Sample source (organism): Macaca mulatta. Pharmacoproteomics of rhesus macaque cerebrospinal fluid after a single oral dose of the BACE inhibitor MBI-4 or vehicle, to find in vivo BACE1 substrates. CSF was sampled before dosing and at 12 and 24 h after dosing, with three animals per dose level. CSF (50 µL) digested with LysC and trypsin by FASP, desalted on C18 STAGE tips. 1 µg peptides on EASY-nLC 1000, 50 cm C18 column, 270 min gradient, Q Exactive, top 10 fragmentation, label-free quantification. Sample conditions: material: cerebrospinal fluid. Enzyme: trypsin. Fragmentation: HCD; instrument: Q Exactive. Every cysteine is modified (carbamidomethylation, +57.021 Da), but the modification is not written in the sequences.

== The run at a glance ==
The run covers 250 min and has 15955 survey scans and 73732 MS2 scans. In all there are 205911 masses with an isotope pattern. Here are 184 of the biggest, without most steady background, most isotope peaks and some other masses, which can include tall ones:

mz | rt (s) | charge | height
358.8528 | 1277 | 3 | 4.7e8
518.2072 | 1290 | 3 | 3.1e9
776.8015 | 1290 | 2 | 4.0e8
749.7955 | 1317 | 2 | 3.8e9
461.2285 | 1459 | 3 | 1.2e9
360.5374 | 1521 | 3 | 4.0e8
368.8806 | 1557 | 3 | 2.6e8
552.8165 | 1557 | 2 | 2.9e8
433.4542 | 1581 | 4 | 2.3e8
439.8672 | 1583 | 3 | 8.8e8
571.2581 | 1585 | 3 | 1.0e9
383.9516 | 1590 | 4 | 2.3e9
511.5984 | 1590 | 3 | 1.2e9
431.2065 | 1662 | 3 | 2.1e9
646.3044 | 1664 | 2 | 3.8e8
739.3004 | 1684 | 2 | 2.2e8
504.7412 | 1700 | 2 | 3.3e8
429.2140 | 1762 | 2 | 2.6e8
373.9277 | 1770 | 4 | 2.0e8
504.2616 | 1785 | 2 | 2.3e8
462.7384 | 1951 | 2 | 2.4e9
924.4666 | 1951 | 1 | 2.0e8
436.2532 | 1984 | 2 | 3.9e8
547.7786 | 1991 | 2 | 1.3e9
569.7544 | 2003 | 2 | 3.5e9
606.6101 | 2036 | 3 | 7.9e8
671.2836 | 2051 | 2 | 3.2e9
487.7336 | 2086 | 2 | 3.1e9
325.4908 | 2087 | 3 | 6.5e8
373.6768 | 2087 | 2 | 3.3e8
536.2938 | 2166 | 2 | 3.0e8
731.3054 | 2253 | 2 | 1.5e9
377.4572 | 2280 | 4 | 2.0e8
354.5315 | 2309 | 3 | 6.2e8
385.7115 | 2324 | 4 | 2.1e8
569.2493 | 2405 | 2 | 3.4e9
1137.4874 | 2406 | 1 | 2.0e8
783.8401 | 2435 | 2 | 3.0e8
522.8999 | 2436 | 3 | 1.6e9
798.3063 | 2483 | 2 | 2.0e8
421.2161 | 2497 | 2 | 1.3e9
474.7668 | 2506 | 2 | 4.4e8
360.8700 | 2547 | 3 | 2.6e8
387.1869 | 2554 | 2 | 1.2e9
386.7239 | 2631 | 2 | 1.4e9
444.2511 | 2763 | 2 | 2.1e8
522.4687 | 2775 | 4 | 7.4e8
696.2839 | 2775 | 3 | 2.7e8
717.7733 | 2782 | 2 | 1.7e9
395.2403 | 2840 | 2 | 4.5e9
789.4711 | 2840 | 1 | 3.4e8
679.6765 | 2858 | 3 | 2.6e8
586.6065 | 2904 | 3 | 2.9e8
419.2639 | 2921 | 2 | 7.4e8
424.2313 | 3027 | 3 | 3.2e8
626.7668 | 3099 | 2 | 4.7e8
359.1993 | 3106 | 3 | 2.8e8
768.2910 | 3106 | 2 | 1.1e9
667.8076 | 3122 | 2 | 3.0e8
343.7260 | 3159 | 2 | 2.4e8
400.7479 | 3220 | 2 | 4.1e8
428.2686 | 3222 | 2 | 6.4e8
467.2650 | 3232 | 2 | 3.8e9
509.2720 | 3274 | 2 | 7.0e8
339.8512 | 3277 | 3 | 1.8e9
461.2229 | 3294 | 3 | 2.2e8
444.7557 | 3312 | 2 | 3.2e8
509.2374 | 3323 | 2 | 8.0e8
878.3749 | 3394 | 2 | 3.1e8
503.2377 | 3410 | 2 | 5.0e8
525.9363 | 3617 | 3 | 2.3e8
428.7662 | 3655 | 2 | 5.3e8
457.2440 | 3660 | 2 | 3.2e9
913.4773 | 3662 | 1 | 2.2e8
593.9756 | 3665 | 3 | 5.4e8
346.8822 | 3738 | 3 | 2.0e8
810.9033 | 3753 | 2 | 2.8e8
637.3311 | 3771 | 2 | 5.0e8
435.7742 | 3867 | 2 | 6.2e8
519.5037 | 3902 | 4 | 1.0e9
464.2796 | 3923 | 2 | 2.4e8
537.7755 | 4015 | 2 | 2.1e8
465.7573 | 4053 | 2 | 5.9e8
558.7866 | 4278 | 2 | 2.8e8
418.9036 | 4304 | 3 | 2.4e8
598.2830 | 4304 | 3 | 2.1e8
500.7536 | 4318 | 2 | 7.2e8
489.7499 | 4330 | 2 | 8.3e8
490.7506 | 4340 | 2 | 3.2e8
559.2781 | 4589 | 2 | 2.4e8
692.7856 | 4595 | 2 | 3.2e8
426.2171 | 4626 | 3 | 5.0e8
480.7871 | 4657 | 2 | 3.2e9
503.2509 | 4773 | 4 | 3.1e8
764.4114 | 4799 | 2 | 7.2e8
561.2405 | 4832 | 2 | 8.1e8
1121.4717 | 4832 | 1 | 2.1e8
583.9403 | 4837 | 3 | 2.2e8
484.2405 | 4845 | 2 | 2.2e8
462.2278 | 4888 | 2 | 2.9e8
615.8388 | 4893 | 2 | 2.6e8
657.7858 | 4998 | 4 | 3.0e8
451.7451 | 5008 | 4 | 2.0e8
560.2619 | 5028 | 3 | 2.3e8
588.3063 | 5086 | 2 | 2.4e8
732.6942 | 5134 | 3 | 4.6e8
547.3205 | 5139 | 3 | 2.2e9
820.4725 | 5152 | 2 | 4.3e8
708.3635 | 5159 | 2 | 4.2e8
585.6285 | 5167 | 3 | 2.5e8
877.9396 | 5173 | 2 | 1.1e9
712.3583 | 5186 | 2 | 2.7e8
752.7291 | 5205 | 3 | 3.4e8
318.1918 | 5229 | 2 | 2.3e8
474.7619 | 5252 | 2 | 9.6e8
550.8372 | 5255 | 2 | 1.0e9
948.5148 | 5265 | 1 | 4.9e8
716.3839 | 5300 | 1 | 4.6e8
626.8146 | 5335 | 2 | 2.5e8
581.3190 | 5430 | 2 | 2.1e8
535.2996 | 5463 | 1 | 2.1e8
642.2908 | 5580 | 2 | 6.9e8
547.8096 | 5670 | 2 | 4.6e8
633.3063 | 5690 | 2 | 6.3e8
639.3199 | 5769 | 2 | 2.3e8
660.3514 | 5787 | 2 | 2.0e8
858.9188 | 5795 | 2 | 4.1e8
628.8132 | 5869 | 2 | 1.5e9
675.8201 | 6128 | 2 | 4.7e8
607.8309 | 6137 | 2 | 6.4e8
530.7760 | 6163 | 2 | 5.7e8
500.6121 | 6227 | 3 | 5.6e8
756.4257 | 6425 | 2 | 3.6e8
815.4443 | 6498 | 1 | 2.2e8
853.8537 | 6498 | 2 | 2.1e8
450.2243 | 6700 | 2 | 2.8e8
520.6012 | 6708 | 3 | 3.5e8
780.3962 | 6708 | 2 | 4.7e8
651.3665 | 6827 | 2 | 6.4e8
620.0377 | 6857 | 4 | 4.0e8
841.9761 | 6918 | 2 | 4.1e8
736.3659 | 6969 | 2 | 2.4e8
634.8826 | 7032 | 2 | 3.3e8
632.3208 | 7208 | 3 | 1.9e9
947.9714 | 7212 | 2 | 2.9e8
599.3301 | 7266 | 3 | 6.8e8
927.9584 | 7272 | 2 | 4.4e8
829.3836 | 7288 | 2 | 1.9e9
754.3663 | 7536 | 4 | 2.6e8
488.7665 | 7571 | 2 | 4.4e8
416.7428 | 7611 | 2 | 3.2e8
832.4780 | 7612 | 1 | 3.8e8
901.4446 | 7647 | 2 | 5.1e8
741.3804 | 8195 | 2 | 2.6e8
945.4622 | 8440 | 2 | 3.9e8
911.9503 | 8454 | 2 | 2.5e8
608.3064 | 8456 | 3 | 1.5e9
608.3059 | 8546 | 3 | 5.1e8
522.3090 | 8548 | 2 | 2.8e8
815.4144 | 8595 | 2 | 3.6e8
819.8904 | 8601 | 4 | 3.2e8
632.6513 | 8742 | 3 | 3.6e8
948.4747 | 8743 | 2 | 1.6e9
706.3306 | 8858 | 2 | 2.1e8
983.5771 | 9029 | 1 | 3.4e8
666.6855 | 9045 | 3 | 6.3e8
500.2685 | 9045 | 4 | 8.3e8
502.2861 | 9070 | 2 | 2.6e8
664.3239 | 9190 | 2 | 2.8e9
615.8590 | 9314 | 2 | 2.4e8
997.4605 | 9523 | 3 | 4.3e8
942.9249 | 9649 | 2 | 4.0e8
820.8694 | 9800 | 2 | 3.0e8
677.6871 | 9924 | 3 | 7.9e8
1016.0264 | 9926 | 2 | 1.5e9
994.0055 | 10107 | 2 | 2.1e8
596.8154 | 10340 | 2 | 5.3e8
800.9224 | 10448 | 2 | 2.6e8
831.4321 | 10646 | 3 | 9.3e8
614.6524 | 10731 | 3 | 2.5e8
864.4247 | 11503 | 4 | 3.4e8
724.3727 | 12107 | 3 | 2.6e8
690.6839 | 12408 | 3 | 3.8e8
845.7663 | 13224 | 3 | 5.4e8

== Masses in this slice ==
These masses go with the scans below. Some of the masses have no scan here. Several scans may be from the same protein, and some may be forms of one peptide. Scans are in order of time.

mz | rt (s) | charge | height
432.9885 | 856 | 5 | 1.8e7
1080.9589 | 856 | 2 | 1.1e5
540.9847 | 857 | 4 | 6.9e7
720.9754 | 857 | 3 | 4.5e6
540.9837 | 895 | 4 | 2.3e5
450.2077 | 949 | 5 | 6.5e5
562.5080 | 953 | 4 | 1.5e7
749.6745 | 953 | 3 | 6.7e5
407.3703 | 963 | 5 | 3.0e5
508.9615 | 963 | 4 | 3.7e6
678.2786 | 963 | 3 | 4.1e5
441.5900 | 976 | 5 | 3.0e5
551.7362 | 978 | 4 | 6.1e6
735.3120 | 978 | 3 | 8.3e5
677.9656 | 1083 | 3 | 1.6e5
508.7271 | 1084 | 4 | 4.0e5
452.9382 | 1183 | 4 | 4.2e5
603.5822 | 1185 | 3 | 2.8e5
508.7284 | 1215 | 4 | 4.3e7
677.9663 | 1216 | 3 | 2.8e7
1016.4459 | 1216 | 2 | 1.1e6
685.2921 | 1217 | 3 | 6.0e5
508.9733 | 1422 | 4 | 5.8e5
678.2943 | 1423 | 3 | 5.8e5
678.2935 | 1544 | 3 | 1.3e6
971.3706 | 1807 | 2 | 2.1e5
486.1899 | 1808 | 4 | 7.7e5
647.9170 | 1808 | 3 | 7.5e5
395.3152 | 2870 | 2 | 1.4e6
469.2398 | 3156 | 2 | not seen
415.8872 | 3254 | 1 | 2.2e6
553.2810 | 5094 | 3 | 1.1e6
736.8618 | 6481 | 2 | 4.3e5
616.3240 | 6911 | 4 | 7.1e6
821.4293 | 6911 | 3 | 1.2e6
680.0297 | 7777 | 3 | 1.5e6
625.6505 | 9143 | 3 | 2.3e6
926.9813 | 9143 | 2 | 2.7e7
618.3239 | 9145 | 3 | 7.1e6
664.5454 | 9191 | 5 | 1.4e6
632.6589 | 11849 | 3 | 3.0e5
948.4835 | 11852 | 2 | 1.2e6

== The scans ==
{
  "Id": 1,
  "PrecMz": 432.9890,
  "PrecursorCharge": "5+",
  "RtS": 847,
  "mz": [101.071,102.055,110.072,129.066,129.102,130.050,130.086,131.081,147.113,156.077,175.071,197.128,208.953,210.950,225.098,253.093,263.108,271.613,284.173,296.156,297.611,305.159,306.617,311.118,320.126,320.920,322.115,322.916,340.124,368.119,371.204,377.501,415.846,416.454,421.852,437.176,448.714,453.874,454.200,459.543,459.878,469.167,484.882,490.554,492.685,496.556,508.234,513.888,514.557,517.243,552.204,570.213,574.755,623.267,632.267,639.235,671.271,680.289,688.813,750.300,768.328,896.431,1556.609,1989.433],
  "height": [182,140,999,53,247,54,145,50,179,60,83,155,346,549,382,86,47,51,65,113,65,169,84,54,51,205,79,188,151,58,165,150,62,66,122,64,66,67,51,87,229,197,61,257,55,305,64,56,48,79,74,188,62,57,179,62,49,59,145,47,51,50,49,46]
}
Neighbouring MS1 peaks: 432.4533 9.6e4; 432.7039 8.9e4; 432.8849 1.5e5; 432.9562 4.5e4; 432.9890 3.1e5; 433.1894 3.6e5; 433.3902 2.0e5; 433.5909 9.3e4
Putative peptide: DSHETSQLDDHSAETHSHK
Assignment confidence: near certain
Explained peaks: 147.113 = y1 | 284.173 = y2 | 371.204 = y3 | 305.159 = y5++ | 448.714 = y8++ | 517.243 = y9++ | 574.755 = y10++ | 632.267 = y11++ | 421.852 = y11+++ | 688.813 = y12++ | 459.543 = y12+++ | 340.124 = b3 | 469.167 = b4 | 570.213 = b5 | 129.102 = y1-H2O | 130.086 = y1-NH3 | 296.156 = y5-H2O++ | 508.234 = y9-H2O++ | 623.267 = y11-H2O++ | 322.115 = b3-H2O | 552.204 = b5-H2O | 639.235 = b6-H2O | 320.126 = b6-H2O++ | 175.071 = a2 | 225.098 = int(SH) | 253.093 = int(DH) | 368.119 = int(DDH) | 101.071 = imm. Q | 102.055 = imm. E | 110.072 = imm. H

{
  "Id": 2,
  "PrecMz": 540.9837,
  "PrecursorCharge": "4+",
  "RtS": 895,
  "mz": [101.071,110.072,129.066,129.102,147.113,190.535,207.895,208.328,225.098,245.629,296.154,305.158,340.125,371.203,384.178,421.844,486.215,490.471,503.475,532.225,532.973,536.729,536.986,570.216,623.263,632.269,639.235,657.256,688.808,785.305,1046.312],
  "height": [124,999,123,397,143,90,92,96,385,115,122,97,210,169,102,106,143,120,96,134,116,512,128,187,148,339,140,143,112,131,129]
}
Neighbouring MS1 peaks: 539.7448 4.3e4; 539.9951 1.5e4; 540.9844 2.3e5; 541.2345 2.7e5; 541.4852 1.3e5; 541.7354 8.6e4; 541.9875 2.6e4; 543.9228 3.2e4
Same neutral mass as scan 1, at another charge. Shared peaks include that scan's b3, b5, y1, y3, y5++, y11++, y11+++ and y12++.
Putative peptide: DSHETSQLDDHSAETHSHK
Assignment confidence: very likely
Explained peaks: 147.113 = y1 | 371.203 = y3 | 305.158 = y5++ | 632.269 = y11++ | 421.844 = y11+++ | 688.808 = y12++ | 490.471 = y17++++ | 340.125 = b3 | 570.216 = b5 | 657.256 = b6 | 785.305 = b7 | 129.102 = y1-H2O | 245.629 = y4-H2O++ | 296.154 = y5-H2O++ | 623.263 = y11-H2O++ | 639.235 = b6-H2O | 536.729 = precursor-NH3++++ | 225.098 = int(SH) | 101.071 = imm. Q | 110.072 = imm. H

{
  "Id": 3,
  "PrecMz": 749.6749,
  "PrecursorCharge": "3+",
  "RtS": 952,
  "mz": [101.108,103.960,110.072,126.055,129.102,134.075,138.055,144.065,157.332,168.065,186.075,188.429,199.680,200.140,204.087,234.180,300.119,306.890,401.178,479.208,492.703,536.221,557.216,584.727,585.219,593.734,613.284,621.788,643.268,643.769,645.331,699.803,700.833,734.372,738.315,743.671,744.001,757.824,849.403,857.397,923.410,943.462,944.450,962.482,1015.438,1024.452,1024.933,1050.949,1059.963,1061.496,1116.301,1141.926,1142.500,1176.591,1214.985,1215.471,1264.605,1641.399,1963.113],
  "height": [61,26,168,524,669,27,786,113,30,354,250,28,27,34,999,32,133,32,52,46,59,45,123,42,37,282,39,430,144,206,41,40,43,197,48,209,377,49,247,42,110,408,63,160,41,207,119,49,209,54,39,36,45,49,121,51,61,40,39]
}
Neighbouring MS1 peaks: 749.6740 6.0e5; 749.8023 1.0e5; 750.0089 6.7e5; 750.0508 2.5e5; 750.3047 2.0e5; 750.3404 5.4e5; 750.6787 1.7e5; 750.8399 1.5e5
Putative peptide: KASDDSNEHSDVIDSQERSK
Assignment confidence: near certain
Explained peaks: 734.372 = y6 | 849.403 = y7 | 962.482 = y8 | 1176.591 = y10 | 700.833 = y12++ | 923.410 = y16++ | 1024.452 = y18++ | 1059.963 = y19++ | 200.140 = b2 | 492.703 = b9++ | 536.221 = b10++ | 593.734 = b11++ | 643.268 = b12++ | 699.803 = b13++ | 1050.949 = b19++ | 129.102 = y1-H2O | 857.397 = y15-NH3++ | 1015.438 = y18-H2O++ | 584.727 = b11-H2O++ | 585.219 = b11-NH3++ | 101.108 = a1 | 743.671 = precursor-H2O+++ | 744.001 = precursor-NH3+++ | 110.072 = imm. H | 643.769 = b12++ 13C

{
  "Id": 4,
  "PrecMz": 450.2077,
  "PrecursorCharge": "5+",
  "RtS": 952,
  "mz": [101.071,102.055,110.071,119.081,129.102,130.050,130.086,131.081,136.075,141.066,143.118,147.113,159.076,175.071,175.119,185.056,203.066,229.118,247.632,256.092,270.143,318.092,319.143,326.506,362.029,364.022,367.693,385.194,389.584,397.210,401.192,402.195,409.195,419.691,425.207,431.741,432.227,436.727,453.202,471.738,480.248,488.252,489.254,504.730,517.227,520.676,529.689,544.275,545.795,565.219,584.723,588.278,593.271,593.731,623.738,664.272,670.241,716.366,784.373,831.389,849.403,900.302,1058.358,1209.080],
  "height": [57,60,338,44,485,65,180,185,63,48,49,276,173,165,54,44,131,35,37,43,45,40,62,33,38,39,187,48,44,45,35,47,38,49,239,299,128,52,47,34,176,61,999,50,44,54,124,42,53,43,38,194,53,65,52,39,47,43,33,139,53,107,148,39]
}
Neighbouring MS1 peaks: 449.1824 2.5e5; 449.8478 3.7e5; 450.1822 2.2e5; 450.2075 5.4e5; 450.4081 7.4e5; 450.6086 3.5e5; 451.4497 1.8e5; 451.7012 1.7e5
Putative peptide: unknown

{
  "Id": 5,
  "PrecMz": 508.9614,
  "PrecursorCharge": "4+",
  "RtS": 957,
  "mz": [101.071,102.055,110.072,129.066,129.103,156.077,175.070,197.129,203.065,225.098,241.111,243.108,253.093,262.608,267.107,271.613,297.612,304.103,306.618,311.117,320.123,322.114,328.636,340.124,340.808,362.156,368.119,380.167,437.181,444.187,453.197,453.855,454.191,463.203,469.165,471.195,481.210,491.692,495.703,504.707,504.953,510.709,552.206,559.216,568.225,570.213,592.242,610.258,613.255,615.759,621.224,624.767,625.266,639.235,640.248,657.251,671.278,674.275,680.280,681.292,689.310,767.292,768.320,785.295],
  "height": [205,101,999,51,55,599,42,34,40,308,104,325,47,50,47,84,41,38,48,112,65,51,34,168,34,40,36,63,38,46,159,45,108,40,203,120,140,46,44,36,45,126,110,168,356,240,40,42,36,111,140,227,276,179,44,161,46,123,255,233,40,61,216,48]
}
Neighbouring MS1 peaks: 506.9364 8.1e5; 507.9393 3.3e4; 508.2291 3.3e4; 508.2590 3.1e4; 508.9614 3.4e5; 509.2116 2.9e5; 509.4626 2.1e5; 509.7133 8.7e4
Compared with scan 2, the neutral mass is about 128.09 Da lighter. The peaks in common include scan 2's b3, b5, b6 and b7. Moved by the same mass, divided by the ion's charge: scan 2's y3 to 243.108 (y2 here), y5++ to 241.111 (y4++ here), y11++ to 568.225 (y10++ here), y12++ to 624.767 (y11++ here).
Putative peptide: DSHETSQLDDHSAETHSH
Assignment confidence: near certain
Explained peaks: 156.077 = y1 | 243.108 = y2 | 380.167 = y3 | 481.210 = y4 | 241.111 = y4++ | 610.258 = y5 | 681.292 = y6 | 768.320 = y7 | 453.197 = y8++ | 510.709 = y9++ | 340.808 = y9+++ | 568.225 = y10++ | 624.767 = y11++ | 203.065 = b2 | 340.124 = b3 | 469.165 = b4 | 570.213 = b5 | 657.251 = b6 | 785.295 = b7 | 225.098 = y2-H2O | 362.156 = y3-H2O | 463.203 = y4-H2O | 592.242 = y5-H2O | 444.187 = y8-H2O++ | 559.216 = y10-H2O++ | 615.759 = y11-H2O++ | 680.280 = y12-NH3++ | 322.114 = b3-H2O | 552.206 = b5-H2O | 639.235 = b6-H2O | 320.123 = b6-H2O++ | 767.292 = b7-H2O | 175.070 = a2 | 504.707 = precursor-NH3++++ | 253.093 = int(DH) | 267.107 = int(HE) | 368.119 = int(DDH) | 101.071 = imm. Q | 102.055 = imm. E | 110.072 = imm. H | 504.953 = precursor-NH3++++ 13C | 625.266 = y11++ 13C

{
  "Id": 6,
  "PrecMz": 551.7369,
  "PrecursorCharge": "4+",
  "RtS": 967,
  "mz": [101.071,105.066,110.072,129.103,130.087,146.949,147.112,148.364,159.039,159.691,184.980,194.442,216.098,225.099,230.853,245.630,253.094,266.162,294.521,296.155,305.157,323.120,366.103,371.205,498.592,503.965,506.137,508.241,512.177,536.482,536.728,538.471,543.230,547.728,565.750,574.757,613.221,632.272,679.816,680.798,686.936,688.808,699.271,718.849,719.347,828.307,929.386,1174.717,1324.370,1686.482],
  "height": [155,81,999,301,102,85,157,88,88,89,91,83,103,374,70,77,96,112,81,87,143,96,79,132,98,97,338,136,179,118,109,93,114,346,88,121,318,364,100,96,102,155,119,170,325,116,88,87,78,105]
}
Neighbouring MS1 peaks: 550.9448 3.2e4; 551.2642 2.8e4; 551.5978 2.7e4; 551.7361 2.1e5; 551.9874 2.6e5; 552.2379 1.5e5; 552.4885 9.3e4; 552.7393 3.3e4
Relative to scan 1, the neutral mass is about 43.01 Da heavier. The peaks in common include that scan's y1, y3, y5++, y10++, y11++ and y12++. Moved by the same mass: scan 1's b4 to 512.177, b5 to 613.221.
Putative peptide: (+43.01)-DSHETSQLDDHSAETHSHK
Assignment confidence: very likely
Explained peaks: 147.112 = y1 | 371.205 = y3 | 305.157 = y5++ | 574.757 = y10++ | 632.272 = y11++ | 688.808 = y12++ | 159.039 = b1 | 512.177 = b4 | 613.221 = b5 | 828.307 = b7 | 129.103 = y1-H2O | 130.087 = y1-NH3 | 266.162 = y2-H2O | 245.630 = y4-H2O++ | 296.155 = y5-H2O++ | 508.241 = y9-H2O++ | 565.750 = y10-H2O++ | 679.816 = y12-H2O++ | 216.098 = int(SQ) | 225.099 = int(SH) | 253.094 = int(DH) | 101.071 = imm. Q | 110.072 = imm. H

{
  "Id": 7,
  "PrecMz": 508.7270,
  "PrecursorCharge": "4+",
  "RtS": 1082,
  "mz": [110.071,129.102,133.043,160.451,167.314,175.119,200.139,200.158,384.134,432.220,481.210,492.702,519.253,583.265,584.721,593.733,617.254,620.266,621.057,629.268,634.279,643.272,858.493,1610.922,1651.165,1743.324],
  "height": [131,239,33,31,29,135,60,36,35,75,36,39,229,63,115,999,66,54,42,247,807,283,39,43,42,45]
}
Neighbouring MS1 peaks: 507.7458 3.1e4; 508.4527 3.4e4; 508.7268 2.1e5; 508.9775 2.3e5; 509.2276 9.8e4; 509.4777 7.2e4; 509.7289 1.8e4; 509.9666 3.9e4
Relative to scan 3, the neutral mass is about 215.12 Da lighter. Shared peaks include scan 3's b2, b9++, b11++ and b12++. Shifted by that mass: scan 3's y6 to 519.253 (y4 here), y7 to 634.279 (y5 here).
Putative peptide: KASDDSNEHSDVIDSQER
Assignment confidence: very likely
Explained peaks: 175.119 = y1 | 432.220 = y3 | 519.253 = y4 | 634.279 = y5 | 200.139 = b2 | 492.702 = b9++ | 593.733 = b11++ | 643.272 = b12++ | 617.254 = y5-NH3 | 584.721 = b11-H2O++ | 110.071 = imm. H

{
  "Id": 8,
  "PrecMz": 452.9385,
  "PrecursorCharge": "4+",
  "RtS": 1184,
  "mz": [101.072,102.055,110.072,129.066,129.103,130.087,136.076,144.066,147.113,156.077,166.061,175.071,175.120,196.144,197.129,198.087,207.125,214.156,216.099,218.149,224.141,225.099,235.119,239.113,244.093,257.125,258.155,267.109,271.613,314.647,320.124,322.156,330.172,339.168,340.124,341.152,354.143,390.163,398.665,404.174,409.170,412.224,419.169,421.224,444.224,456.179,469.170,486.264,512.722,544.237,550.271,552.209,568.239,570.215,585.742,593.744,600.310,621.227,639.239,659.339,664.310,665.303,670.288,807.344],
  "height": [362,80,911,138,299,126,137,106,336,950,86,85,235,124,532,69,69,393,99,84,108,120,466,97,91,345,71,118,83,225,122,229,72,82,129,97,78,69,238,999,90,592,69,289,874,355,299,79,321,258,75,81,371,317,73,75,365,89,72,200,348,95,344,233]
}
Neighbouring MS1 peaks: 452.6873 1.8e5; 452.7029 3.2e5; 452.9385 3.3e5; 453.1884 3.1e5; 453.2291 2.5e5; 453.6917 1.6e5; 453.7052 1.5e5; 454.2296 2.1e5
Against scan 5, this peptide measures about 224.09 Da lighter. The peaks in common include scan 5's b3, b4, b5 and y1. Moved by the same mass, divided by the ion's charge: scan 5's y4 to 257.125 (y2 here), y4++ to 129.066 (y2++ here), y7 to 544.237 (y5 here), y8++ to 341.152 (y6++ here), y9++ to 398.665 (y7++ here).
Putative peptide: DSHETSQLDDHSAETH
Assignment confidence: near certain
Explained peaks: 156.077 = y1 | 257.125 = y2 | 129.066 = y2++ | 544.237 = y5 | 341.152 = y6++ | 398.665 = y7++ | 456.179 = y8++ | 512.722 = y9++ | 340.124 = b3 | 469.170 = b4 | 570.215 = b5 | 239.113 = y2-H2O | 568.239 = y10-NH3++ | 552.209 = b5-H2O | 639.239 = b6-H2O | 320.124 = b6-H2O++ | 175.071 = a2 | 354.143 = int(SHE) | 101.072 = imm. Q | 102.055 = imm. E | 110.072 = imm. H

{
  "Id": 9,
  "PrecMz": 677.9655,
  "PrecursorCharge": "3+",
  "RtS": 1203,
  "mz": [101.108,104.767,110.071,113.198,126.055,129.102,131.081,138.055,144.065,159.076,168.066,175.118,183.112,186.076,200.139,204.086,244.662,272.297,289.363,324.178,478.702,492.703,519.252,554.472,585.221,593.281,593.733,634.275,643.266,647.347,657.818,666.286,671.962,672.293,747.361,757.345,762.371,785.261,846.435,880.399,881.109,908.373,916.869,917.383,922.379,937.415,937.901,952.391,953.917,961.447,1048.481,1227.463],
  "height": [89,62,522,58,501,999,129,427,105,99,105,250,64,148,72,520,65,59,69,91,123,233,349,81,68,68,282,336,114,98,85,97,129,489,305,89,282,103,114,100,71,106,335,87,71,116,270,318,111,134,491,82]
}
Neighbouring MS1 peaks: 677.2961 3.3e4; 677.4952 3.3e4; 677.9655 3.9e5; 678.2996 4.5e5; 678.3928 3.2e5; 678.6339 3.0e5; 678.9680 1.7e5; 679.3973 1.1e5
The same neutral mass as scan 7, in a different charge state, but 2 min later. The peaks in common include that scan's b2, b9++, b11++, b12++, y1, y4 and y5.
Putative peptide: KASDDSNEHSDVIDSQER
Assignment confidence: near certain
Explained peaks: 175.118 = y1 | 519.252 = y4 | 634.275 = y5 | 747.361 = y6 | 846.435 = y7 | 961.447 = y8 | 1048.481 = y9 | 593.281 = y10++ | 916.869 = y16++ | 952.391 = y17++ | 200.139 = b2 | 492.703 = b9++ | 593.733 = b11++ | 643.266 = b12++ | 908.373 = y16-NH3++ | 183.112 = b2-NH3 | 585.221 = b11-NH3++ | 101.108 = a1 | 671.962 = precursor-H2O+++ | 672.293 = precursor-NH3+++ | 131.081 = int(AS-CO) | 159.076 = int(AS) | 110.071 = imm. H

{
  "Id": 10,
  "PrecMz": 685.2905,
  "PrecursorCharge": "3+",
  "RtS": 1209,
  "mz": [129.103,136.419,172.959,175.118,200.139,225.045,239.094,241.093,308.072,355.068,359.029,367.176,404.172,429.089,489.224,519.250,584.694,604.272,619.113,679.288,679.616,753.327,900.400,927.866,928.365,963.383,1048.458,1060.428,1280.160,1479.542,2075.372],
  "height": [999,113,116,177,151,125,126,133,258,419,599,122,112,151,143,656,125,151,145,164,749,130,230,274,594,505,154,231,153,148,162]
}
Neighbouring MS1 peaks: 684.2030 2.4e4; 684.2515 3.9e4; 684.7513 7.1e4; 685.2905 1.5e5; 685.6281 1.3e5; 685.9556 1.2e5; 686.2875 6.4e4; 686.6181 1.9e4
Putative peptide: KASDDSNEHSDVIDSQER and a sodium ion in place of a proton (+21.982 Da), position not fixed by the fragments
Assignment confidence: toss-up
Explained peaks: 175.118 = y1 | 519.250 = y4 | 604.272 = y10++ | 927.866 = y16++ | 963.383 = y17++ | 200.139 = b2 | 679.288 = precursor-H2O+++ | 679.616 = precursor-NH3+++ | 928.365 = y16++ 13C

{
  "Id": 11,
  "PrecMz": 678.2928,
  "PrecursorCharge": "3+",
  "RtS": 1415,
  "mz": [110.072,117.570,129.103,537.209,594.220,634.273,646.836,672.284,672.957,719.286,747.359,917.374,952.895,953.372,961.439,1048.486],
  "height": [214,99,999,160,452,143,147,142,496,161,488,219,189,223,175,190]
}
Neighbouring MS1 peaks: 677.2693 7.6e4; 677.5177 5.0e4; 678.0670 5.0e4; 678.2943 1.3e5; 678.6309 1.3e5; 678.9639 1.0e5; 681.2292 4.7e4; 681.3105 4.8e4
Against scan 9, the neutral mass is about 0.98 Da heavier. Recurring here: that scan's y5, y6 and y9. Shifted by that mass, divided by the ion's charge: that scan's b11++ to 594.220, y16++ to 917.374, y17++ to 952.895.
Putative peptide: KASDDSN(+0.98)EHSDVIDSQER
Assignment confidence: very likely
Explained peaks: 634.273 = y5 | 747.359 = y6 | 1048.486 = y9 | 917.374 = y16++ | 952.895 = y17++ | 719.286 = b7 | 594.220 = b11++ | 672.284 = precursor-H2O+++ | 110.072 = imm. H

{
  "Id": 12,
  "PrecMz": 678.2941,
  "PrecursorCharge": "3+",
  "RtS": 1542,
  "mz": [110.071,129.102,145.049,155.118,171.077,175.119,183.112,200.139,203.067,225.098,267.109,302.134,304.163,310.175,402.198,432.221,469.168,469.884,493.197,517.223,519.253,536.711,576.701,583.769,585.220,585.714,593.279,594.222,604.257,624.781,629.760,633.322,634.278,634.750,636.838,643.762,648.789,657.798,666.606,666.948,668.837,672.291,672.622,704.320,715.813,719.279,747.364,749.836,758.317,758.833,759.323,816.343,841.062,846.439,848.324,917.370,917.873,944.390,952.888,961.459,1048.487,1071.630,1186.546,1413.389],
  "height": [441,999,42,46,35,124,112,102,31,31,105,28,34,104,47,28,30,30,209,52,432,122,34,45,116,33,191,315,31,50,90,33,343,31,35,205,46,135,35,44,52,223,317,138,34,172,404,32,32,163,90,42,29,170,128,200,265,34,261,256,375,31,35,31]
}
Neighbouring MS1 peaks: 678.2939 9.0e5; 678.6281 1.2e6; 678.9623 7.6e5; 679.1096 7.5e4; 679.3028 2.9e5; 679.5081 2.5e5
The same precursor as scan 11, but 2 min later. Recurring here: that scan's b7, b11++, y5, y6, y9, y16++ and y17++.
Putative peptide: KASDDSN(+0.98)EHSDVIDSQER
Assignment confidence: near certain
Explained peaks: 175.119 = y1 | 304.163 = y2 | 432.221 = y3 | 519.253 = y4 | 634.278 = y5 | 747.364 = y6 | 846.439 = y7 | 961.459 = y8 | 1048.487 = y9 | 593.279 = y10++ | 657.798 = y11++ | 758.833 = y13++ | 816.343 = y14++ | 917.370 = y16++ | 952.888 = y17++ | 200.139 = b2 | 402.198 = b4 | 517.223 = b5 | 604.257 = b6 | 719.279 = b7 | 848.324 = b8 | 493.197 = b9++ | 536.711 = b10++ | 594.222 = b11++ | 643.762 = b12++ | 648.789 = y11-H2O++ | 944.390 = y17-NH3++ | 183.112 = b2-NH3 | 585.220 = b11-H2O++ | 585.714 = b11-NH3++ | 634.750 = b12-H2O++ | 672.291 = precursor-H2O+++ | 672.622 = precursor-NH3+++ | 203.067 = int(SD) | 225.098 = int(HS) | 267.109 = int(EH) | 302.134 = int(SDV) | 469.168 = int(SN(+0.98)EH) | 110.071 = imm. H | 917.873 = y16++ 13C

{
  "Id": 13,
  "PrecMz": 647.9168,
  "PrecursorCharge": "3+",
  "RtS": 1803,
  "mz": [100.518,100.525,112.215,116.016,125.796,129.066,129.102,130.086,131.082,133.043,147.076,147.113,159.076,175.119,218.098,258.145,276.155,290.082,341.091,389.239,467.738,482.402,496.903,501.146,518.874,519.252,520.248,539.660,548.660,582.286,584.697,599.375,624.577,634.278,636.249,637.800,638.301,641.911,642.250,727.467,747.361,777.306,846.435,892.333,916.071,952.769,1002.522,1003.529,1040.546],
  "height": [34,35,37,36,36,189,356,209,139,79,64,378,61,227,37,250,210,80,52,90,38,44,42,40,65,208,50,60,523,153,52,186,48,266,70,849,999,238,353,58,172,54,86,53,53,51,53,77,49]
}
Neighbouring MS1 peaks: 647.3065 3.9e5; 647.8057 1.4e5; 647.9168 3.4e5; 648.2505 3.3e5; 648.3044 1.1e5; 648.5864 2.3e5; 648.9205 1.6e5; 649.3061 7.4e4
Putative peptide: ASDDSNEHSDVIDSQER with a calcium ion in place of two protons (+37.947 Da); the site is not settled
Assignment confidence: toss-up
Explained peaks: 175.119 = y1 | 519.252 = y4 | 634.278 = y5 | 747.361 = y6 | 846.435 = y7 | 777.306 = y13++ | 892.333 = y15++ | 159.076 = b2 | 548.660 = b10++ | 131.082 = a2 | 641.911 = precursor-H2O+++ | 642.250 = precursor-H2O+++ 13C

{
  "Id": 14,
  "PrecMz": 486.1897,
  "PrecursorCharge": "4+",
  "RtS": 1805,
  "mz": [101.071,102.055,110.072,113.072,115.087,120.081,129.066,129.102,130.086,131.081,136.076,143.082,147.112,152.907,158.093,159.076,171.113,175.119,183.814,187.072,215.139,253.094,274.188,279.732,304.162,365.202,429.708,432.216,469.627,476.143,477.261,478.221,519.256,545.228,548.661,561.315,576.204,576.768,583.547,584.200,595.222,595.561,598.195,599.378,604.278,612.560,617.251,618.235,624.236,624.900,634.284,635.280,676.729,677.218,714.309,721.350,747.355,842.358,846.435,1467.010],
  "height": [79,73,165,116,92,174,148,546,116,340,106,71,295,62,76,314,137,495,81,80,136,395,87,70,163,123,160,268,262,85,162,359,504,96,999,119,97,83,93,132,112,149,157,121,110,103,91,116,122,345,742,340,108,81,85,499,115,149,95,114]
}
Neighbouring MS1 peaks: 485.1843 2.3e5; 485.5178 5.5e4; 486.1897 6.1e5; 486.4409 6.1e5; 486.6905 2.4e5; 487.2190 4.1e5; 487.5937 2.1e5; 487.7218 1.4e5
Against scan 9, this peptide measures about 90.14 Da lighter. Shared peaks include that scan's y1, y4, y5, y6 and y7. Moved by the same mass, divided by the ion's charge: scan 9's b11++ to 548.661 (b10++ here), b12++ to 598.195 (b11++ here).
Putative peptide: ASDDSNEHSDVIDSQER plus a calcium ion in place of two protons (+37.947 Da), site not determined
Assignment confidence: very likely
Explained peaks: 175.119 = y1 | 304.162 = y2 | 432.216 = y3 | 519.256 = y4 | 634.284 = y5 | 747.355 = y6 | 846.435 = y7 | 595.222 = y15+++ | 624.236 = y16+++ | 159.076 = b2 | 548.661 = b10++ | 598.195 = b11++ | 158.093 = y1-NH3 | 617.251 = y5-NH3 | 131.081 = a2 | 101.071 = imm. Q | 102.055 = imm. E | 110.072 = imm. H | 595.561 = y15+++ 13C

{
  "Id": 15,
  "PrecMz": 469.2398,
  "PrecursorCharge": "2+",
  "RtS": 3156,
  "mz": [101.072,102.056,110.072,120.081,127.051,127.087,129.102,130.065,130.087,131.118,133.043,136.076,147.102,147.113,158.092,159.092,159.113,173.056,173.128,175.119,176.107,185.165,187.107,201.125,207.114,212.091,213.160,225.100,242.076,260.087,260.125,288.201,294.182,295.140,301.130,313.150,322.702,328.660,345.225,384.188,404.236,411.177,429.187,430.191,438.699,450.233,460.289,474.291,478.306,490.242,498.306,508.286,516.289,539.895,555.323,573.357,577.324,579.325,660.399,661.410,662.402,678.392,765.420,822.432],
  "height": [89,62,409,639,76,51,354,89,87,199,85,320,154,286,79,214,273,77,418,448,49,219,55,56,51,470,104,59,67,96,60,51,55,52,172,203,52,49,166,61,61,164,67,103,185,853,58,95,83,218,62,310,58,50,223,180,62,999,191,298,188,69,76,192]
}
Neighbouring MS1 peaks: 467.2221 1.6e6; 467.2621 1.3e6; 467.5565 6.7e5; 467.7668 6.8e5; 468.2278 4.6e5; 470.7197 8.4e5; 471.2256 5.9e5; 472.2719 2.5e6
Putative peptide: GDSVAYGLR
Assignment confidence: near certain
Explained peaks: 175.119 = y1 | 288.201 = y2 | 345.225 = y3 | 508.286 = y4 | 579.325 = y5 | 678.392 = y6 | 765.420 = y7 | 173.056 = b2 | 260.087 = b3 | 430.191 = b5 | 158.092 = y1-NH3 | 242.076 = b3-H2O | 136.076 = imm. Y

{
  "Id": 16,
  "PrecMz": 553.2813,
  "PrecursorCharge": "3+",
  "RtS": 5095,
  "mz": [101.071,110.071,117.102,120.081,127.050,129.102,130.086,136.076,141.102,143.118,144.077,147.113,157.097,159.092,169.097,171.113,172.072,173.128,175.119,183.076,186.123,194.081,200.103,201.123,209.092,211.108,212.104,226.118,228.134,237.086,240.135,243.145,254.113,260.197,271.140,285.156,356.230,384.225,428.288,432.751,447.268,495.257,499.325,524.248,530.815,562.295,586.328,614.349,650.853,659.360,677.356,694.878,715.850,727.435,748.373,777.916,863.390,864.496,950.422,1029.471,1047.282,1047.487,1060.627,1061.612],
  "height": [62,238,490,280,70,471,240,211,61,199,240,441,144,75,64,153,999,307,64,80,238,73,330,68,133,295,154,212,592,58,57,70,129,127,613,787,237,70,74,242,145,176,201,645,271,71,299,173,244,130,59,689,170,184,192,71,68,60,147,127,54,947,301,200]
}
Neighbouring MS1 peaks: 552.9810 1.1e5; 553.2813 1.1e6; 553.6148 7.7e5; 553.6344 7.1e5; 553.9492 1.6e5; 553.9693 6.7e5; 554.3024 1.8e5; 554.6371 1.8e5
Putative peptide: VQGLNVPSDWDSRGK
Assignment confidence: near certain
Explained peaks: 147.113 = y1 | 447.268 = y4 | 562.295 = y5 | 748.373 = y6 | 1047.487 = y9 | 524.248 = y9++ | 715.850 = y13++ | 228.134 = b2 | 285.156 = b3 | 129.102 = y1-H2O | 130.086 = y1-NH3 | 186.123 = y2-H2O | 1029.471 = y9-H2O | 211.108 = b2-NH3 | 495.257 = b5-NH3 | 384.225 = int(GLNV) | 101.071 = imm. Q | 159.092 = imm. W

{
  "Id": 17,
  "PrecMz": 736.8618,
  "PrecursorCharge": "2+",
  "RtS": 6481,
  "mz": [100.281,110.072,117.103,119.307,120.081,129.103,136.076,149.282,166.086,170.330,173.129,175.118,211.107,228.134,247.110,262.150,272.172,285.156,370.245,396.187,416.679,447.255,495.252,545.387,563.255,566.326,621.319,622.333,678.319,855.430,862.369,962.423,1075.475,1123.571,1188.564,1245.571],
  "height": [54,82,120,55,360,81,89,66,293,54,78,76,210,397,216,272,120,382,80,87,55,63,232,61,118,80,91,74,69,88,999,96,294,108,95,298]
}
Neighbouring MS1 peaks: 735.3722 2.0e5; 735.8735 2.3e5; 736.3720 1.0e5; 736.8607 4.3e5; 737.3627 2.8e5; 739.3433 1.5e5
Against scan 16, the neutral mass is about 185.11 Da lighter. Shared peaks include scan 16's b2 and b3. Moved by the same mass: scan 16's y4 to 262.150 (y2 here), y6 to 563.255 (y4 here), y9 to 862.369 (y7 here).
Putative peptide: VQGLNVPSDWDSR
Assignment confidence: near certain
Explained peaks: 175.118 = y1 | 262.150 = y2 | 563.255 = y4 | 862.369 = y7 | 1075.475 = y9 | 1188.564 = y10 | 1245.571 = y11 | 228.134 = b2 | 285.156 = b3 | 678.319 = y12-H2O++ | 211.107 = b2-NH3 | 495.252 = b5-NH3

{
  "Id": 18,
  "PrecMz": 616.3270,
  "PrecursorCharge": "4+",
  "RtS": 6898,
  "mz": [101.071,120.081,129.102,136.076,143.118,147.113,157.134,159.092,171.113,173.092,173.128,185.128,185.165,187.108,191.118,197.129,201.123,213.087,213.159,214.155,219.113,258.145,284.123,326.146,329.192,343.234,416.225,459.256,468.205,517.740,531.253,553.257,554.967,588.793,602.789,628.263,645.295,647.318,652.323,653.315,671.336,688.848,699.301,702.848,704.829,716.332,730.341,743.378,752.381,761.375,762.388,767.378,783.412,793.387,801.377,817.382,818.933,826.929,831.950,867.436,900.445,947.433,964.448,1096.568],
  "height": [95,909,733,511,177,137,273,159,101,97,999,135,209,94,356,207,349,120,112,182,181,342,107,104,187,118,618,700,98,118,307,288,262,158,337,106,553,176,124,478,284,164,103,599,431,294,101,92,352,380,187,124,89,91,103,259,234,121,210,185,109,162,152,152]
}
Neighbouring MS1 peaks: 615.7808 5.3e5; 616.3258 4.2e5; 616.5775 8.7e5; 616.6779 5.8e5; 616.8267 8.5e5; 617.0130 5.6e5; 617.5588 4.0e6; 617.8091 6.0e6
Putative peptide: QLYNKYPDAVATWLKPDPSQK
Assignment confidence: toss-up
Explained peaks: 147.113 = y1 | 459.256 = y4 | 671.336 = y6 | 826.929 = y15++ | 129.102 = y1-H2O | 258.145 = y2-NH3 | 173.092 = y3-NH3++ | 653.315 = y6-H2O | 793.387 = b6-NH3 | 767.378 = b13-NH3++ | 101.071 = a1 | 214.155 = a2 | 284.123 = int(PDA) | 136.076 = imm. Y | 159.092 = imm. W

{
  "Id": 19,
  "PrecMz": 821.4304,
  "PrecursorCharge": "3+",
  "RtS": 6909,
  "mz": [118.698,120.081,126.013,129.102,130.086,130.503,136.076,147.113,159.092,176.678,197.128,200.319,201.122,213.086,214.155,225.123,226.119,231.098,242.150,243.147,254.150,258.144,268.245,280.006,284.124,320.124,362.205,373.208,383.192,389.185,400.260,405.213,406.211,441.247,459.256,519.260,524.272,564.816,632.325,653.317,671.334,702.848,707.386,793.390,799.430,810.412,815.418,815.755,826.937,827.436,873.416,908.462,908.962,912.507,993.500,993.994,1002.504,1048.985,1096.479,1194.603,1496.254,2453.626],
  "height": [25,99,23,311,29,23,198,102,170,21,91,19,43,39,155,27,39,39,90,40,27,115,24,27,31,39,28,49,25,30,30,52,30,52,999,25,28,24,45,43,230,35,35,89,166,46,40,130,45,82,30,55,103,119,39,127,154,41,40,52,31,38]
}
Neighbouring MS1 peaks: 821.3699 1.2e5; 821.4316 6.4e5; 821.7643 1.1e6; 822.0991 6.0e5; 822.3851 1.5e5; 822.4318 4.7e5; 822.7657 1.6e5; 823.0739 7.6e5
Putative peptide: QLYNKYPDAVATWLKPDPSQK
Assignment confidence: near certain
Explained peaks: 147.113 = y1 | 362.205 = y3 | 459.256 = y4 | 671.334 = y6 | 799.430 = y7 | 912.507 = y8 | 826.937 = y15++ | 908.462 = y16++ | 242.150 = b2 | 405.213 = b3 | 519.260 = b4 | 810.412 = b6 | 632.325 = b11++ | 1002.504 = b17++ | 129.102 = y1-H2O | 130.086 = y1-NH3 | 258.144 = y2-NH3 | 441.247 = y4-H2O | 653.317 = y6-H2O | 225.123 = b2-NH3 | 793.390 = b6-NH3 | 993.500 = b17-H2O++ | 993.994 = b17-NH3++ | 214.155 = a2 | 815.418 = precursor-H2O+++ | 815.755 = precursor-NH3+++ | 213.086 = int(PD) | 243.147 = int(NK) | 284.124 = int(PDA) | 383.192 = int(PDAV) | 406.211 = int(YNK) | 136.076 = imm. Y | 159.092 = imm. W | 827.436 = y15++ 13C | 908.962 = y16++ 13C

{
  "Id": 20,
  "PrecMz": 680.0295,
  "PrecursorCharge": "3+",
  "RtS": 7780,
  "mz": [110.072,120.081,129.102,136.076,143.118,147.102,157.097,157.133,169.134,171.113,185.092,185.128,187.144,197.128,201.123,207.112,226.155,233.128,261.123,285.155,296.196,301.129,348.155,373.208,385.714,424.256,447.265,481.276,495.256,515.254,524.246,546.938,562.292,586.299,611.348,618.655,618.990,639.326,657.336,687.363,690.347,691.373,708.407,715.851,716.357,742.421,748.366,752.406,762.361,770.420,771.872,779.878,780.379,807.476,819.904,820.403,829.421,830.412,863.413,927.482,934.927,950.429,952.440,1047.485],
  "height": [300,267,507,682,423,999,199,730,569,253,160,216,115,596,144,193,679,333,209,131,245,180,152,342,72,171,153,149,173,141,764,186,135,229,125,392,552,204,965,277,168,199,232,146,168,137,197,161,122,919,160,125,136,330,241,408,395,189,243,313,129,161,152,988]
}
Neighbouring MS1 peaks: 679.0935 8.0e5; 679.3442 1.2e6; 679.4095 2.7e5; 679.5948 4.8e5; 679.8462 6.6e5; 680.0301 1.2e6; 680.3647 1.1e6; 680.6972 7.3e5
Against scan 16, this peptide measures about 380.24 Da heavier. Shared peaks include that scan's y4, y5, y6, y9, y9++ and y13++.
Putative peptide: AIPVVQGLNVPSDWDSRGK
Assignment confidence: near certain
Explained peaks: 447.265 = y4 | 562.292 = y5 | 748.366 = y6 | 863.413 = y7 | 950.429 = y8 | 1047.485 = y9 | 524.246 = y9++ | 715.851 = y13++ | 779.878 = y14++ | 829.421 = y15++ | 586.299 = y16+++ | 927.482 = y17++ | 618.655 = y17+++ | 185.128 = b2 | 129.102 = y1-H2O | 820.403 = y15-H2O++ | 157.133 = a2 | 285.155 = int(VQG) | 296.196 = int(PVV) | 424.256 = int(PVVQ) | 481.276 = int(PVVQG) | 618.990 = y17+++ 13C | 716.357 = y13++ 13C | 780.379 = y14++ 13C

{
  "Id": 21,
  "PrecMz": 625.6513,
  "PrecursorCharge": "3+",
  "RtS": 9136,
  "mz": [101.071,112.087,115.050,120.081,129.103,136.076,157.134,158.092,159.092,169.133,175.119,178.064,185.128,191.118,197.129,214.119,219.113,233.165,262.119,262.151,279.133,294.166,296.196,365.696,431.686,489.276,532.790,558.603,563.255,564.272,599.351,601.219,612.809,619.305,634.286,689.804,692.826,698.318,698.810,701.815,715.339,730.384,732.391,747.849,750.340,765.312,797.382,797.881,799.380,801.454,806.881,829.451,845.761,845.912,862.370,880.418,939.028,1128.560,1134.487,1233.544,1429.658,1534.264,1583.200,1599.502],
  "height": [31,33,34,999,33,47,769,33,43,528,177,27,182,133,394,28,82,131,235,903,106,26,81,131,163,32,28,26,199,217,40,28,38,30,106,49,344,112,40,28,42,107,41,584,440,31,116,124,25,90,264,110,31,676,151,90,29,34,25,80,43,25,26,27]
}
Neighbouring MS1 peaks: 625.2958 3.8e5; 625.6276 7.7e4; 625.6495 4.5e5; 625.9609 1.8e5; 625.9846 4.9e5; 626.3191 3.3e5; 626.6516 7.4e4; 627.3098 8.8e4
Putative peptide: not identified

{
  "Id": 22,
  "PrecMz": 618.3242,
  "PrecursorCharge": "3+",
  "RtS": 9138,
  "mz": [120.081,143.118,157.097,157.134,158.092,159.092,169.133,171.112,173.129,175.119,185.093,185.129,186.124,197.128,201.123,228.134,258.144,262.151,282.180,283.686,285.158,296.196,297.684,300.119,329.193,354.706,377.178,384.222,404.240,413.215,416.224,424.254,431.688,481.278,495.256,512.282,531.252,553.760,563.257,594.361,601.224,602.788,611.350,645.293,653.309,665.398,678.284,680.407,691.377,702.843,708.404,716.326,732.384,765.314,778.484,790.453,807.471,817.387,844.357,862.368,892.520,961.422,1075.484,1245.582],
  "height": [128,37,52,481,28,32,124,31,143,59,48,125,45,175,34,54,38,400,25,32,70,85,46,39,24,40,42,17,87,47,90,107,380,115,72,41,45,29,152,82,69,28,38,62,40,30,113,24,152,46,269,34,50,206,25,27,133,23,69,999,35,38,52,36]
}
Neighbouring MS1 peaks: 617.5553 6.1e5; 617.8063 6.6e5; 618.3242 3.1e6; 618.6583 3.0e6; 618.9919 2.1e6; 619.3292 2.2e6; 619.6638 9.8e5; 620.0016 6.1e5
Relative to scan 20, the neutral mass is about 185.12 Da lighter. Shared peaks include that scan's b2. Shifted by that mass: scan 20's y4 to 262.151 (y2 here), y5 to 377.178 (y3 here), y6 to 563.257 (y4 here), y7 to 678.284 (y5 here), y8 to 765.314 (y6 here).
Putative peptide: AIPVVQGLNVPSDWDSR
Assignment confidence: near certain
Explained peaks: 175.119 = y1 | 262.151 = y2 | 377.178 = y3 | 563.257 = y4 | 678.284 = y5 | 765.314 = y6 | 862.368 = y7 | 431.688 = y7++ | 1075.484 = y9 | 1245.582 = y11 | 185.129 = b2 | 282.180 = b3 | 665.398 = b7 | 778.484 = b8 | 892.520 = b9 | 158.092 = y1-NH3 | 844.357 = y7-H2O | 157.134 = a2 | 143.118 = int(GL-CO) | 157.097 = int(PS-CO) | 169.133 = int(PV-CO) | 171.112 = int(GL) | 185.093 = int(PS) | 197.128 = int(PV) | 228.134 = int(VQ) | 285.158 = int(VQG) | 296.196 = int(PVV) | 300.119 = int(PSD) | 384.222 = int(VVQG) | 413.215 = int(QGLN) | 424.254 = int(PVVQ) | 481.278 = int(PVVQG) | 594.361 = int(PVVQGL) | 601.224 = int(PSDWD) | 159.092 = imm. W

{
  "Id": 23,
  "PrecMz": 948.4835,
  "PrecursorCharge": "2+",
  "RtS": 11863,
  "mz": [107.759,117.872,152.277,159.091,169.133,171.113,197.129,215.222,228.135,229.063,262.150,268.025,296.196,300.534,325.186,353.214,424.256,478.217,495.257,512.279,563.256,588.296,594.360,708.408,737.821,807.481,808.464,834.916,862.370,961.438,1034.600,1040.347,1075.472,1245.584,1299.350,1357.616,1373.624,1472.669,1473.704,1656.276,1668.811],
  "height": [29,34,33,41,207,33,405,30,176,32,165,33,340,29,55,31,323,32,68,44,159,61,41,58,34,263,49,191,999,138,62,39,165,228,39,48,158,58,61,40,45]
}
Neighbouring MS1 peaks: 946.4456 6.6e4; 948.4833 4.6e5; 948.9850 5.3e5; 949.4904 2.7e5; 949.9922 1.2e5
Relative to scan 22, the neutral mass is about 43.00 Da heavier. Shared peaks include that scan's y2, y4, y7, y9 and y11. Moved by the same mass: scan 22's b2 to 228.135, b3 to 325.186, b7 to 708.408.
Putative peptide: (+43.01)-AIPVVQGLNVPSDWDSR
Assignment confidence: very likely
Explained peaks: 262.150 = y2 | 563.256 = y4 | 862.370 = y7 | 961.438 = y8 | 1075.472 = y9 | 1245.584 = y11 | 1373.624 = y12 | 1668.811 = y15 | 834.916 = y15++ | 228.135 = b2 | 325.186 = b3 | 424.256 = b4 | 708.408 = b7 | 1034.600 = b10 | 169.133 = int(PV-CO) | 171.113 = int(GL) | 197.129 = int(PV) | 296.196 = int(PVV) | 594.360 = int(PVVQGL) | 159.091 = imm. W

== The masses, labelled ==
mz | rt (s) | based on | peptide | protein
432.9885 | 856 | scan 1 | DSHETSQLDDHSAETHSHK | SPP1
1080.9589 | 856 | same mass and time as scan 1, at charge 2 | DSHETSQLDDHSAETHSHK | SPP1
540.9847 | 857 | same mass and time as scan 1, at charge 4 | DSHETSQLDDHSAETHSHK | SPP1
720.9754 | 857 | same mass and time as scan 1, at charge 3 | DSHETSQLDDHSAETHSHK | SPP1
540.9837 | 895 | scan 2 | DSHETSQLDDHSAETHSHK | SPP1
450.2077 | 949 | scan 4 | unknown | -
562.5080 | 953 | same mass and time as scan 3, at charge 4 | KASDDSNEHSDVIDSQERSK | SPP1
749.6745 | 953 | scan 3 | KASDDSNEHSDVIDSQERSK | SPP1
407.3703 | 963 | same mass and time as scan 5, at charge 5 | DSHETSQLDDHSAETHSH | SPP1
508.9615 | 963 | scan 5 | DSHETSQLDDHSAETHSH | SPP1
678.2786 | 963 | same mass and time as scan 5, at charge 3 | DSHETSQLDDHSAETHSH | SPP1
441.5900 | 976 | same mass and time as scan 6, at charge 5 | (+43.01)-DSHETSQLDDHSAETHSHK | SPP1
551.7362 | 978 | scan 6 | (+43.01)-DSHETSQLDDHSAETHSHK | SPP1
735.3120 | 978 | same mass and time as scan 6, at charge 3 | (+43.01)-DSHETSQLDDHSAETHSHK | SPP1
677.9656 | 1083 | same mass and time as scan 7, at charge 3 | KASDDSNEHSDVIDSQER | SPP1
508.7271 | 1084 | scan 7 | KASDDSNEHSDVIDSQER | SPP1
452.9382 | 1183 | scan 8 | DSHETSQLDDHSAETH | SPP1
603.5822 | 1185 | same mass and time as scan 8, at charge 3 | DSHETSQLDDHSAETH | SPP1
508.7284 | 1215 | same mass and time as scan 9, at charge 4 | KASDDSNEHSDVIDSQER | SPP1
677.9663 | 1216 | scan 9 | KASDDSNEHSDVIDSQER | SPP1
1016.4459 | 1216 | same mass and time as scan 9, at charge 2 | KASDDSNEHSDVIDSQER | SPP1
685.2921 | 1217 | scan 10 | KASDDSNEHSDVIDSQER with a sodium ion in place of a proton (+21.982 Da); the site is not settled (only a guess) | SPP1, if the peptide is right
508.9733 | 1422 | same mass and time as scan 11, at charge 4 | KASDDSN(+0.98)EHSDVIDSQER | SPP1
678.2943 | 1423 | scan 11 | KASDDSN(+0.98)EHSDVIDSQER | SPP1
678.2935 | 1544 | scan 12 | KASDDSN(+0.98)EHSDVIDSQER | SPP1
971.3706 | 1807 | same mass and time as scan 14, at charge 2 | ASDDSNEHSDVIDSQER and a calcium ion in place of two protons (+37.947 Da), position not fixed by the fragments | SPP1
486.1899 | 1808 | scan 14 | ASDDSNEHSDVIDSQER plus a calcium ion in place of two protons (+37.947 Da), site not determined | SPP1
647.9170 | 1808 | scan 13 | ASDDSNEHSDVIDSQER plus a calcium ion in place of two protons (+37.947 Da), site not determined (only a guess) | SPP1, if the peptide is right
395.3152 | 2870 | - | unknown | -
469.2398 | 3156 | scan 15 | GDSVAYGLR | SPP1
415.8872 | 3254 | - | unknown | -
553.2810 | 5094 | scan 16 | VQGLNVPSDWDSRGK | SPP1
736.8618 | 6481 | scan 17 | VQGLNVPSDWDSR | SPP1
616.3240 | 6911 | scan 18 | QLYNKYPDAVATWLKPDPSQK (uncertain) | SPP1, if the peptide is right
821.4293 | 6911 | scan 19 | QLYNKYPDAVATWLKPDPSQK | SPP1
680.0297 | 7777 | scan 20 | AIPVVQGLNVPSDWDSRGK | SPP1
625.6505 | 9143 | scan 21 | unknown | -
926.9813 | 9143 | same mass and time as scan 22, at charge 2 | AIPVVQGLNVPSDWDSR | SPP1
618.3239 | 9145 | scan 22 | AIPVVQGLNVPSDWDSR | SPP1
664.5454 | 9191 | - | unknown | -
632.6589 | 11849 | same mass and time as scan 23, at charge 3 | (+43.01)-AIPVVQGLNVPSDWDSR | SPP1
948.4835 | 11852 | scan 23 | (+43.01)-AIPVVQGLNVPSDWDSR | SPP1

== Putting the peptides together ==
- Scans 1, 2, 3, 5, 6, 7, 8, 9, 11, 12, 14, 15, 16, 17, 19, 20, 22 and 23: 12 peptides of Osteopontin isoform a (SPP1, F7F5M6). These scans cover residues 31-51, 160-168, 204-241 and 249-268 of its 314 residues. Scans 10, 13 and 18 may belong here too.